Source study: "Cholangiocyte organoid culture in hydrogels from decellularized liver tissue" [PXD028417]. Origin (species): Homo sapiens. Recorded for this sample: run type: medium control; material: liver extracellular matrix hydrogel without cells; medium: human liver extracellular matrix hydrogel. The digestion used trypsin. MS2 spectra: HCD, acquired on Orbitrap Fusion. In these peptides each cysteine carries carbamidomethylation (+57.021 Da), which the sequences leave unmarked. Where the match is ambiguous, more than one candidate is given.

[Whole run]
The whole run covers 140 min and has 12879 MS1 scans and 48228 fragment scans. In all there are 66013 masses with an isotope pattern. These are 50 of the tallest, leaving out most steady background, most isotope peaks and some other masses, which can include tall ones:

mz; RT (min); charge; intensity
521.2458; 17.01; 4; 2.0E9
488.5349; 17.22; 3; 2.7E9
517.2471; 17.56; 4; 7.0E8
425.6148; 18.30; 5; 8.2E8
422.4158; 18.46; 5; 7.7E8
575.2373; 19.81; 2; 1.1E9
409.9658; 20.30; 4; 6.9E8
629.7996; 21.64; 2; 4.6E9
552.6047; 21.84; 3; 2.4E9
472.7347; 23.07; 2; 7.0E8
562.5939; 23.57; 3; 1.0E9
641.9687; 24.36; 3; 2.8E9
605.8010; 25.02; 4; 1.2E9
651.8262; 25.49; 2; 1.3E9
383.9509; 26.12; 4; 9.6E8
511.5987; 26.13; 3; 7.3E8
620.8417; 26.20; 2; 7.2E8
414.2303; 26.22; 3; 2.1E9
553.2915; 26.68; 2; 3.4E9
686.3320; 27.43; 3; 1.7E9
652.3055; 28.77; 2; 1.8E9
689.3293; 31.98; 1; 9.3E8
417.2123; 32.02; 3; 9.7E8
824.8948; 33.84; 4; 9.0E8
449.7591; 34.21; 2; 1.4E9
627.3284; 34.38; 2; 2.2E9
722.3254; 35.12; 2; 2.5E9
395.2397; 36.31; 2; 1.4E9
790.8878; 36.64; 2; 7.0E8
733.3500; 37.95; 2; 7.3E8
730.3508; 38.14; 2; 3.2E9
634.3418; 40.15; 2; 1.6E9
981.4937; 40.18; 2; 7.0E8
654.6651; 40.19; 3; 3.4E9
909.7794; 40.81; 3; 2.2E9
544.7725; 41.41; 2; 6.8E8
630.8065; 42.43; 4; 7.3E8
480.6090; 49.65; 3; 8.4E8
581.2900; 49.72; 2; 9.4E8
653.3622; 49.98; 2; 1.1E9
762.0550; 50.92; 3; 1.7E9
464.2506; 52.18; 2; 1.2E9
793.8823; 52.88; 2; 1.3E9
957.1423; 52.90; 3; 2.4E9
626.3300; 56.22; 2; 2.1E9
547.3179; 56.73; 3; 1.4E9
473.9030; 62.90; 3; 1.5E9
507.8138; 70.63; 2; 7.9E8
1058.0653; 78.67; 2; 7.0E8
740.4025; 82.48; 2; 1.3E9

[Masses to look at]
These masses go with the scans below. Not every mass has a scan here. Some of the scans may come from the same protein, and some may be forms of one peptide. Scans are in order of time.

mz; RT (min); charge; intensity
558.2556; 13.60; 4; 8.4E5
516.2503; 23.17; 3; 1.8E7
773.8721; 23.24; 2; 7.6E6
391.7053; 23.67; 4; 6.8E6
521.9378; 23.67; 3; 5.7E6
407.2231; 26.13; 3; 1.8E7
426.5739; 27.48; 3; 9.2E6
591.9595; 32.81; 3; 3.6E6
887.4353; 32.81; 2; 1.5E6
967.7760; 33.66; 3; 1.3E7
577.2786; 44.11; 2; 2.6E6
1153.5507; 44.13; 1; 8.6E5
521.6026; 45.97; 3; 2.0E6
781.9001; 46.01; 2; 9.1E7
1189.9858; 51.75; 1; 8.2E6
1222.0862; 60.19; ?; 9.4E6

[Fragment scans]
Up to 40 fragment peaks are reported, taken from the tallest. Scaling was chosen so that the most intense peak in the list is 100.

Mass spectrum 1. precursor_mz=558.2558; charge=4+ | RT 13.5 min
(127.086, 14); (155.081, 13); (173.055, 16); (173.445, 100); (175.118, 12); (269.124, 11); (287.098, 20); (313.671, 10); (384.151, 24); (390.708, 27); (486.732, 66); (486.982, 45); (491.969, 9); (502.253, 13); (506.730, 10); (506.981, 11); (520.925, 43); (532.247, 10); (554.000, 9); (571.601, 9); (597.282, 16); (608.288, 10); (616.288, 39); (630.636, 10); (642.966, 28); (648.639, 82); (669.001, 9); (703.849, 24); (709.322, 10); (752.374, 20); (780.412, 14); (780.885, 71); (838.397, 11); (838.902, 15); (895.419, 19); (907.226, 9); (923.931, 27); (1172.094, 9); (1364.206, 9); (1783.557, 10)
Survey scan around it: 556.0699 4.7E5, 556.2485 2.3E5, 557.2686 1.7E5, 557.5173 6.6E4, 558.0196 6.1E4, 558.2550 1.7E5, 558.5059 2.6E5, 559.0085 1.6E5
Ion assignments: [(175.118, "y1"), (313.671, "y5^2+"), (780.412, "y7"), (390.708, "y7^2+"), (703.849, "y13^2+"), (752.374, "y14^2+"), (780.885, "y15^2+"), (520.925, "y15^3+"), (838.397, "y16^2+"), (895.419, "y17^2+"), (597.282, "y17^3+"), (923.931, "y18^2+"), (616.288, "y18^3+"), (648.639, "y19^3+"), (486.732, "y19^4+"), (173.055, "b2"), (287.098, "b3"), (384.151, "b4"), (532.247, "y10-NH3^2+"), (554.000, "precursor-NH3^4+"), (127.086, "internal PG-CO"), (155.081, "internal PG"), (269.124, "internal GNP"), (486.982, "y19^4+ M+1"), (838.902, "y16^2+ M+1")]
Proposed peptides: {"DGNPGNDGPP(+15.99)GRDGQPGHKGER": "65%", "none of these": "35%"}
From: Collagen alpha-2(I) chain (COL1A2, P08123), if the peptide is right

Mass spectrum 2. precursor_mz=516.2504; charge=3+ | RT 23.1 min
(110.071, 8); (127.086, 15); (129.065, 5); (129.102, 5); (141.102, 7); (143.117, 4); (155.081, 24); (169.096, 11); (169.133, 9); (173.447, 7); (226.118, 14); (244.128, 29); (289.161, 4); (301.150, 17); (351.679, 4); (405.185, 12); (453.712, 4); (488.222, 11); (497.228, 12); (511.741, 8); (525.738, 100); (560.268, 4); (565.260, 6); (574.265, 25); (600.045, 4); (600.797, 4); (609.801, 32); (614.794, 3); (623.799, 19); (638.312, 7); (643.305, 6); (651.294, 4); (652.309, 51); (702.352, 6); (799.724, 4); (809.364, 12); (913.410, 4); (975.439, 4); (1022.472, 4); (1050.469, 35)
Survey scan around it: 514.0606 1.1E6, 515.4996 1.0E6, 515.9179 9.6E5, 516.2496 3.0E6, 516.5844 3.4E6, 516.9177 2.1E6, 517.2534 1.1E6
Ion assignments: [(244.128, "y3"), (301.150, "y4"), (651.294, "b6"), (809.364, "b8"), (405.185, "b8^2+"), (453.712, "b9^2+"), (497.228, "b10^2+"), (1050.469, "b11"), (525.738, "b11^2+"), (574.265, "b12^2+"), (623.799, "b13^2+"), (652.309, "b14^2+"), (129.065, "y2-H2O"), (226.118, "y3-H2O"), (975.439, "b10-H2O"), (488.222, "b10-H2O^2+"), (565.260, "b12-H2O^2+"), (614.794, "b13-H2O^2+"), (643.305, "b14-H2O^2+"), (1022.472, "a11"), (127.086, "internal GP-CO"), (141.102, "internal PA-CO"), (155.081, "internal GP"), (169.096, "internal PA"), (110.071, "H immonium")]
Proposed peptides: {"HGNRGETGPSGPVGPAG": "99%"}
From: Collagen alpha-2(I) chain (COL1A2, P08123)

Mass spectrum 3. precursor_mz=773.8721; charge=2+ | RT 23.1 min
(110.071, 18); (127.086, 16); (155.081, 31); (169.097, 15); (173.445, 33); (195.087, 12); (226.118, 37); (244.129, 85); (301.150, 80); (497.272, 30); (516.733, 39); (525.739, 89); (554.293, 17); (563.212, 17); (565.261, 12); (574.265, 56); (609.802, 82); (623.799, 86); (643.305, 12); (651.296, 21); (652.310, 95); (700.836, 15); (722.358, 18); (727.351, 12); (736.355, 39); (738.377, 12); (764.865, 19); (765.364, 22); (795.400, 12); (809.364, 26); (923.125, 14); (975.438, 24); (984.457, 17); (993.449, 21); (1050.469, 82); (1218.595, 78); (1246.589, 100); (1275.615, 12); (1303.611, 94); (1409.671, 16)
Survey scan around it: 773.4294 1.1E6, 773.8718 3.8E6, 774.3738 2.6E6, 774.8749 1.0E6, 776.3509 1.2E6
The same neutral mass as scan 2, in a different charge state and at about the same time. The peaks in common include scan 2's b8, b11, b11^2+, b12^2+, b13^2+, b14^2+, y3 and y4.
Ion assignments: [(244.129, "y3"), (301.150, "y4"), (497.272, "y6"), (554.293, "y7"), (738.377, "y9"), (795.400, "y10"), (1409.671, "y16"), (195.087, "b2"), (651.296, "b6"), (809.364, "b8"), (993.449, "b10"), (1050.469, "b11"), (525.739, "b11^2+"), (574.265, "b12^2+"), (1246.589, "b13"), (623.799, "b13^2+"), (1303.611, "b14"), (652.310, "b14^2+"), (700.836, "b15^2+"), (736.355, "b16^2+"), (226.118, "y3-H2O"), (975.438, "b10-H2O"), (516.733, "b11-H2O^2+"), (565.261, "b12-H2O^2+"), (643.305, "b14-H2O^2+"), (727.351, "b16-H2O^2+"), (1218.595, "a13"), (1275.615, "a14"), (764.865, "precursor-H2O^2+"), (765.364, "precursor-NH3^2+"), (127.086, "internal GP-CO"), (155.081, "internal GP"), (169.097, "internal PA"), (110.071, "H immonium")]
Proposed peptides: {"HGNRGETGPSGPVGPAG": "99%"}
From: Collagen alpha-2(I) chain (COL1A2, P08123)

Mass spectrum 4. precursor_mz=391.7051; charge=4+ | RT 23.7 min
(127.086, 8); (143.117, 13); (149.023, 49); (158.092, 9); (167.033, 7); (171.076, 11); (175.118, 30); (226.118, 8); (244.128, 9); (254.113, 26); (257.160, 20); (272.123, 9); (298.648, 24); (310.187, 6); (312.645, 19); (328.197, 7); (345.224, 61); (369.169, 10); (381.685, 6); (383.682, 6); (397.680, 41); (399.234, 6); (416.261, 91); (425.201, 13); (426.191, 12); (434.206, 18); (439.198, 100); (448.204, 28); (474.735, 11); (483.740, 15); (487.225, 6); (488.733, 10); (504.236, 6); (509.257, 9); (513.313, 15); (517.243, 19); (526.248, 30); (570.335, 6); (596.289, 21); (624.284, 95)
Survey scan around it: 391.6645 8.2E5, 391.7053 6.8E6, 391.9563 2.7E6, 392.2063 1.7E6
Ion assignments: [(175.118, "y1"), (345.224, "y3"), (416.261, "y4"), (513.313, "y5"), (257.160, "y5^2+"), (570.335, "y6"), (487.225, "b5"), (624.284, "b6"), (312.645, "b6^2+"), (369.169, "b7^2+"), (397.680, "b8^2+"), (448.204, "b9^2+"), (526.248, "b11^2+"), (158.092, "y1-NH3"), (328.197, "y3-NH3"), (399.234, "y4-NH3"), (439.198, "b9-H2O^2+"), (488.733, "b10-H2O^2+"), (517.243, "b11-H2O^2+"), (596.289, "a6"), (171.076, "internal P(+15.99)G"), (226.118, "internal GPA"), (254.113, "internal P(+15.99)GT-H2O"), (272.123, "internal P(+15.99)GT")]
Proposed peptides: {"DGRTGHP(+15.99)GTVGPAGIR": "90%"}
From: Collagen alpha-2(I) chain (COL1A2, P08123)

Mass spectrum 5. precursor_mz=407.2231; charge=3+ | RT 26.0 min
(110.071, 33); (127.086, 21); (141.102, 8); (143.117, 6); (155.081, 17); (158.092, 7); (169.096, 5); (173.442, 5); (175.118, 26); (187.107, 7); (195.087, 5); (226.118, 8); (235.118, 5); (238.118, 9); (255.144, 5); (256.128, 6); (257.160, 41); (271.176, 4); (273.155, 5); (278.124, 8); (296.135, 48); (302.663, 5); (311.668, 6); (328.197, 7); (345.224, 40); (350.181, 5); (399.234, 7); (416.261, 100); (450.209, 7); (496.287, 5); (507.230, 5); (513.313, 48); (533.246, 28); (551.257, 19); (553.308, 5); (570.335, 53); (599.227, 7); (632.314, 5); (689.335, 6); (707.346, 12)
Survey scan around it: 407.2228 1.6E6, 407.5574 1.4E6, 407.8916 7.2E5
Relative to scan 4, the neutral mass is about 344.14 Da lighter. Shared peaks include that scan's y1, y3, y4, y5, y5^2+ and y6.
Ion assignments: [(175.118, "y1"), (345.224, "y3"), (416.261, "y4"), (513.313, "y5"), (257.160, "y5^2+"), (570.335, "y6"), (296.135, "b3"), (450.209, "b5"), (551.257, "b6"), (707.346, "b8"), (158.092, "y1-NH3"), (271.176, "y2-NH3"), (328.197, "y3-NH3"), (399.234, "y4-NH3"), (496.287, "y5-NH3"), (553.308, "y6-NH3"), (278.124, "b3-H2O"), (533.246, "b6-H2O"), (632.314, "b7-H2O"), (689.335, "b8-H2O"), (127.086, "internal PG-CO"), (141.102, "internal PA-CO"), (155.081, "internal PG"), (169.096, "internal PA"), (195.087, "internal GH"), (226.118, "internal GPA"), (235.118, "internal HP"), (238.118, "internal PGT-H2O"), (256.128, "internal PGT"), (110.071, "H immonium")]
Proposed peptides: {"TGHPGTVGPAGIR": "99%"}
From: Collagen alpha-2(I) chain (COL1A2, P08123)

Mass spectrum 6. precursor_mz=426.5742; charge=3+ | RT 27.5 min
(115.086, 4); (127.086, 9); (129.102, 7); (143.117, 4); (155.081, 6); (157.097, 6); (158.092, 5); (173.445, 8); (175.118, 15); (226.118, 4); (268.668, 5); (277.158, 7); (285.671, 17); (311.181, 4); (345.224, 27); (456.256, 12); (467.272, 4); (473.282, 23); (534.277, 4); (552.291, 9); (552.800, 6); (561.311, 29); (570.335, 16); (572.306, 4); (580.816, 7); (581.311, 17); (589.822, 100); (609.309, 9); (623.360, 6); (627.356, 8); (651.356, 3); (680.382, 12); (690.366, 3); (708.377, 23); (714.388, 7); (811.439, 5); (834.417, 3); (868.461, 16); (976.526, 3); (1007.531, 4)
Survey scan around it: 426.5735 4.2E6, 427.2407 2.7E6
Ion assignments: [(175.118, "y1"), (345.224, "y3"), (473.282, "y4"), (570.335, "y5"), (285.671, "y5^2+"), (627.356, "y6"), (714.388, "y7"), (811.439, "y8"), (868.461, "y9"), (561.311, "y11^2+"), (589.822, "y12^2+"), (157.097, "b2"), (467.272, "b5"), (651.356, "b7"), (708.377, "b8"), (158.092, "y1-NH3"), (456.256, "y4-NH3"), (277.158, "y5-NH3^2+"), (1007.531, "y10-NH3"), (552.800, "y11-NH3^2+"), (580.816, "y12-H2O^2+"), (581.311, "y12-NH3^2+"), (690.366, "b8-H2O"), (129.102, "a2"), (623.360, "a7"), (680.382, "a8"), (127.086, "internal GP-CO"), (155.081, "internal GP"), (226.118, "internal PQ"), (311.181, "internal GPR"), (552.291, "internal PRGPSG")]
Proposed peptides: {"VGPRGPSGPQGIR": "99%"}
From: Collagen alpha-2(I) chain (COL1A2, P08123)

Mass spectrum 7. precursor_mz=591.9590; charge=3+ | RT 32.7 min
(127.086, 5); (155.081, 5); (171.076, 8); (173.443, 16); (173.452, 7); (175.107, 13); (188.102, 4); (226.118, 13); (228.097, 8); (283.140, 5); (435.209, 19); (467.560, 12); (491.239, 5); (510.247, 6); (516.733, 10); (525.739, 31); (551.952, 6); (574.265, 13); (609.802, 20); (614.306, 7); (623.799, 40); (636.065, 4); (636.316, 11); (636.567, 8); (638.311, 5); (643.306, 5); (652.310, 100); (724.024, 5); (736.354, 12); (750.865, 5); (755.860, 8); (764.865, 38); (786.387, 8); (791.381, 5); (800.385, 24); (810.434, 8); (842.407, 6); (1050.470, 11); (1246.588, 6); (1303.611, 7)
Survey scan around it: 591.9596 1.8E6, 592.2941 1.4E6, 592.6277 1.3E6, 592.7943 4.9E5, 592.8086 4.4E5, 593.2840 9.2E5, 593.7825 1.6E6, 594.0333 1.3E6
Compared with scan 3, the neutral mass is about 227.13 Da heavier. Recurring here: scan 3's b11, b11^2+, b12^2+, b13, b13^2+, b14, b14^2+ and b16^2+.
Ion assignments: [(175.107, "y2"), (1050.470, "b11"), (525.739, "b11^2+"), (574.265, "b12^2+"), (1246.588, "b13"), (623.799, "b13^2+"), (1303.611, "b14"), (652.310, "b14^2+"), (736.354, "b16^2+"), (764.865, "b17^2+"), (800.385, "b18^2+"), (516.733, "b11-H2O^2+"), (643.306, "b14-H2O^2+"), (755.860, "b17-H2O^2+"), (791.381, "b18-H2O^2+"), (127.086, "internal GP-CO"), (155.081, "internal GP"), (226.118, "internal GPA"), (283.140, "internal GPAG")]
Proposed peptides: {"HGNRGETGPSGPVGPAGAVG": "90%"}
From: Collagen alpha-2(I) chain (COL1A2, P08123)

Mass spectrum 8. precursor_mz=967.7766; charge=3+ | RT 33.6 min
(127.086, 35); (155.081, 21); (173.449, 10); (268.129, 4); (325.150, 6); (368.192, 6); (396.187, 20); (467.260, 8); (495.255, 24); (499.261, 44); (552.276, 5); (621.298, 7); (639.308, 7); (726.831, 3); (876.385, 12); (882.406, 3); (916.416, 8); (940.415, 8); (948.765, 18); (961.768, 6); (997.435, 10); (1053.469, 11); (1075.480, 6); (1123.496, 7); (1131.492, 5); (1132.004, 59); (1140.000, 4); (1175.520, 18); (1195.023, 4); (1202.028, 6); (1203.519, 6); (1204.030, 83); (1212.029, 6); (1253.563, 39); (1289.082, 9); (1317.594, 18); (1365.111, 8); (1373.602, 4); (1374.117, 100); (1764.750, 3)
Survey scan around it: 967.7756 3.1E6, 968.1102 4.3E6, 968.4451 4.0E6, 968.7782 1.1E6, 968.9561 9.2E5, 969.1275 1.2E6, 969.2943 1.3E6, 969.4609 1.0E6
Ion assignments: [(499.261, "y5"), (882.406, "y9"), (1053.469, "y11"), (726.831, "y15^2+"), (876.385, "y18^2+"), (940.415, "y20^2+"), (997.435, "y21^2+"), (1075.480, "y23^2+"), (1132.004, "y24^2+"), (1175.520, "y25^2+"), (1204.030, "y26^2+"), (1253.563, "y27^2+"), (1289.082, "y28^2+"), (1317.594, "y29^2+"), (1374.117, "y30^2+"), (948.765, "y31^3+"), (155.081, "b2"), (268.129, "b3"), (325.150, "b4"), (396.187, "b5"), (495.255, "b6"), (552.276, "b7"), (639.308, "b8"), (1202.028, "b27^2+"), (1123.496, "y24-NH3^2+"), (1195.023, "y26-H2O^2+"), (1365.111, "y30-H2O^2+"), (621.298, "b8-H2O"), (916.416, "b21-NH3^2+"), (127.086, "a2"), (368.192, "a5"), (467.260, "a6"), (961.768, "precursor-H2O^3+")]
Proposed peptides: {"GPP(+15.99)GAVGSP(+15.99)GVNGAP(+15.99)GEAGRDGNPGNDGPP(+15.99)GR": "35%", "none of these": "65%"}
From: Collagen alpha-2(I) chain (COL1A2, P08123), if the peptide is right

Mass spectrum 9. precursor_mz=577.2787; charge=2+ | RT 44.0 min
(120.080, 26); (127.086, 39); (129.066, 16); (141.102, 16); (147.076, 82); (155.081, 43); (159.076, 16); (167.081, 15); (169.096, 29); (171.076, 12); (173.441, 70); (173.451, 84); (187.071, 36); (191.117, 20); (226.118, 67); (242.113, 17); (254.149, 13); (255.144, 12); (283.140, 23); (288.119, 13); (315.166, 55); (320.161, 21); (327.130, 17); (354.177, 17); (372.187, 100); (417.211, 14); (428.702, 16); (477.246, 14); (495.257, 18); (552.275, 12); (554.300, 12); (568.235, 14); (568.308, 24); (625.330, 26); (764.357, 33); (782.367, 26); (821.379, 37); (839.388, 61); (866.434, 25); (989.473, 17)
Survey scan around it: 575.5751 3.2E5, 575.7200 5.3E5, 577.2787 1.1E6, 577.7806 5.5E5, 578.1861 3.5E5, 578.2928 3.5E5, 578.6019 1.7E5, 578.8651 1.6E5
Ion assignments: [(147.076, "y2"), (315.166, "y4"), (372.187, "y5"), (568.308, "y7"), (625.330, "y8"), (866.434, "y11"), (187.071, "b2"), (288.119, "b3"), (782.367, "b9"), (839.388, "b10"), (129.066, "y2-H2O"), (327.130, "b4-H2O"), (568.235, "b7-H2O"), (764.357, "b9-H2O"), (821.379, "b10-H2O"), (989.473, "b12-H2O"), (159.076, "a2"), (127.086, "internal GP-CO"), (141.102, "internal PA-CO"), (155.081, "internal GP"), (169.096, "internal PA"), (226.118, "internal GPA"), (242.113, "internal GPS"), (254.149, "internal GPV"), (283.140, "internal GPAG"), (495.257, "internal PSGPVG")]
Proposed peptides: {"GETGPSGPVGPAGA": "99%"}
From: Collagen alpha-2(I) chain (COL1A2, P08123)

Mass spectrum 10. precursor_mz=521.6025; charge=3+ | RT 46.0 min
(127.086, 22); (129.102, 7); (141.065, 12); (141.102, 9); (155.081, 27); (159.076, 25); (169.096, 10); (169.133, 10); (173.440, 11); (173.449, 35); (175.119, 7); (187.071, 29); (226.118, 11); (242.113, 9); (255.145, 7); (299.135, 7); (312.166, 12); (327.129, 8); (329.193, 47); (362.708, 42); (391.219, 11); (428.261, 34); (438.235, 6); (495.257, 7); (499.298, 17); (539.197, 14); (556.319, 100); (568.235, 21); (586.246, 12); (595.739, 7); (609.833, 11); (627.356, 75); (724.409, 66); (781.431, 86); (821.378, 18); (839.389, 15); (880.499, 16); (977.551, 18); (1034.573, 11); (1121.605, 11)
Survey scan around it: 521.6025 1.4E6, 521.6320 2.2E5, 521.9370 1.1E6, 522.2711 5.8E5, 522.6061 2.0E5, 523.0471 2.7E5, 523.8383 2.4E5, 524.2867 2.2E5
Against scan 9, this peptide measures about 409.24 Da heavier. Recurring here: scan 9's b2 and b10. Shifted by that mass: scan 9's y2 to 556.319 (y6 here), y4 to 724.409 (y8 here), y5 to 781.431 (y9 here), y7 to 977.551 (y11 here), y8 to 1034.573 (y12 here).
Ion assignments: [(175.119, "y1"), (329.193, "y3"), (428.261, "y4"), (499.298, "y5"), (556.319, "y6"), (627.356, "y7"), (724.409, "y8"), (362.708, "y8^2+"), (781.431, "y9"), (391.219, "y9^2+"), (880.499, "y10"), (977.551, "y11"), (1034.573, "y12"), (1121.605, "y13"), (609.833, "y14^2+"), (187.071, "b2"), (586.246, "b7"), (839.389, "b10"), (255.145, "y2-NH3"), (312.166, "y3-NH3"), (327.129, "b4-H2O"), (568.235, "b7-H2O"), (821.378, "b10-H2O"), (159.076, "a2"), (127.086, "internal GP-CO"), (141.102, "internal PA-CO"), (155.081, "internal GP"), (169.096, "internal PA"), (226.118, "internal GPA"), (242.113, "internal GPS"), (299.135, "internal GPSG"), (438.235, "internal PSGPV"), (495.257, "internal PSGPVG")]
Proposed peptides: {"GETGPSGPVGPAGAVGPR": "99%"}
From: Collagen alpha-2(I) chain (COL1A2, P08123)

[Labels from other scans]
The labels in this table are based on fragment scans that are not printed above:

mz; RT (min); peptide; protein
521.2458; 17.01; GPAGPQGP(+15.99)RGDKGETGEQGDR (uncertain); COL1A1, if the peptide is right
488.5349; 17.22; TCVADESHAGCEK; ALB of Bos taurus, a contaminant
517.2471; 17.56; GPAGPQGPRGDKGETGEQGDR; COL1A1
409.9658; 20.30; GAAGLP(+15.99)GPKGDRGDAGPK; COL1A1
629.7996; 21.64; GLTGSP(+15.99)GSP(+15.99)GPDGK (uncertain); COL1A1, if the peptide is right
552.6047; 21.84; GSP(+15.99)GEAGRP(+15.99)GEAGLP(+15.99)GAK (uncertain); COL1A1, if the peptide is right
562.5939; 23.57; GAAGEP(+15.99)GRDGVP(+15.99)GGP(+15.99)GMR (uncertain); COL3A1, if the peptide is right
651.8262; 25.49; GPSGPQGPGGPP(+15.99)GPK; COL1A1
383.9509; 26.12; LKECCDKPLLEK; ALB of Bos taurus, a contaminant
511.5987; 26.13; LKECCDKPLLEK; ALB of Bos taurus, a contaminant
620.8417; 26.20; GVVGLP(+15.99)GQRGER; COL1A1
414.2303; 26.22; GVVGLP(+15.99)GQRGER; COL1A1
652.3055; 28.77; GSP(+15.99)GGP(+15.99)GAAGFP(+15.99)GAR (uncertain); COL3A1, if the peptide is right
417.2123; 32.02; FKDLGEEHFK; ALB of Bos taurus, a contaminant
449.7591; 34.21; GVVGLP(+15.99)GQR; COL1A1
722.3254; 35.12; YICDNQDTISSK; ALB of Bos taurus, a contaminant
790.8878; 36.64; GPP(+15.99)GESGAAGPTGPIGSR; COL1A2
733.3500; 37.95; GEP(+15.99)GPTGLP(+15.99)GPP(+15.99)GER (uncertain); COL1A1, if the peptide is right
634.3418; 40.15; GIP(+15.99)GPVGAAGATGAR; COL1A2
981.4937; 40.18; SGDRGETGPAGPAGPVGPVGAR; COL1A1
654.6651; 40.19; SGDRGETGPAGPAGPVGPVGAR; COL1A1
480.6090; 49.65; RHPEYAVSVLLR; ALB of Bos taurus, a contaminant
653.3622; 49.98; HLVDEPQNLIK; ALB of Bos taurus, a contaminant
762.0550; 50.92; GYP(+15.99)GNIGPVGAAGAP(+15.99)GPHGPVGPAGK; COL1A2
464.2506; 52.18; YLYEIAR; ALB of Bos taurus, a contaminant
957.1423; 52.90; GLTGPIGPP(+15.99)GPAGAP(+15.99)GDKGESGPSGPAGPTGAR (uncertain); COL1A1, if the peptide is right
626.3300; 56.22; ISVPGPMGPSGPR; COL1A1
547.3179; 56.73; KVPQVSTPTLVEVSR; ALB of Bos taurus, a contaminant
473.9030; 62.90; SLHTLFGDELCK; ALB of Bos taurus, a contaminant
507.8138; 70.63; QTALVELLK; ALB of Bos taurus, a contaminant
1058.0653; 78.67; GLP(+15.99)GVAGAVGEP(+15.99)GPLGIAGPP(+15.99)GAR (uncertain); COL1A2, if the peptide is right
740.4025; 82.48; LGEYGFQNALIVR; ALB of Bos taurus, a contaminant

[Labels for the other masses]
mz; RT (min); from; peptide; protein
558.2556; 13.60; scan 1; DGNPGNDGPP(+15.99)GRDGQPGHKGER (uncertain); COL1A2, if the peptide is right
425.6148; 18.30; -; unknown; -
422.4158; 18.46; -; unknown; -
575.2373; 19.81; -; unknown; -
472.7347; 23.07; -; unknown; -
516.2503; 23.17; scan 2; HGNRGETGPSGPVGPAG; COL1A2
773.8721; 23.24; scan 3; HGNRGETGPSGPVGPAG; COL1A2
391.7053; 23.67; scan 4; DGRTGHP(+15.99)GTVGPAGIR; COL1A2
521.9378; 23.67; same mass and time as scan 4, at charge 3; DGRTGHP(+15.99)GTVGPAGIR; COL1A2
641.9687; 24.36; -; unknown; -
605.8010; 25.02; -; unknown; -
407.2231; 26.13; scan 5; TGHPGTVGPAGIR; COL1A2
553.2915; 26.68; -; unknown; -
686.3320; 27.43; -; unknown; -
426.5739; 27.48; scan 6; VGPRGPSGPQGIR; COL1A2
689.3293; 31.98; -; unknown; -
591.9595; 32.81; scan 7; HGNRGETGPSGPVGPAGAVG; COL1A2
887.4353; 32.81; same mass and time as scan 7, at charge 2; HGNRGETGPSGPVGPAGAVG; COL1A2
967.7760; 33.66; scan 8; GPP(+15.99)GAVGSP(+15.99)GVNGAP(+15.99)GEAGRDGNPGNDGPP(+15.99)GR (only a guess); COL1A2, if the peptide is right
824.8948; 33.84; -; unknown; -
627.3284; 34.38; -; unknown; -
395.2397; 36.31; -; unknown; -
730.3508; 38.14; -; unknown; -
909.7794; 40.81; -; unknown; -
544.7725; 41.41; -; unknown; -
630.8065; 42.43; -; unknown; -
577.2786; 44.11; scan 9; GETGPSGPVGPAGA; COL1A2
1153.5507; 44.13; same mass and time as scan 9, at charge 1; GETGPSGPVGPAGA; COL1A2
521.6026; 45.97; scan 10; GETGPSGPVGPAGAVGPR; COL1A2
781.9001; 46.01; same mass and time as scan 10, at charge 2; GETGPSGPVGPAGAVGPR; COL1A2
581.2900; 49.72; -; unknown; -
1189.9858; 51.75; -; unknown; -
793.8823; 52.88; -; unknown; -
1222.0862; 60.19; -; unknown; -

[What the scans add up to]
- Scans 2, 3, 4, 5, 6, 7, 9 and 10: 7 peptides of Collagen alpha-2(I) chain (COL1A2, P08123). These scans cover residues 975-1005 and 1065-1080 of its 1366 residues. Scans 1 and 8 may belong here too.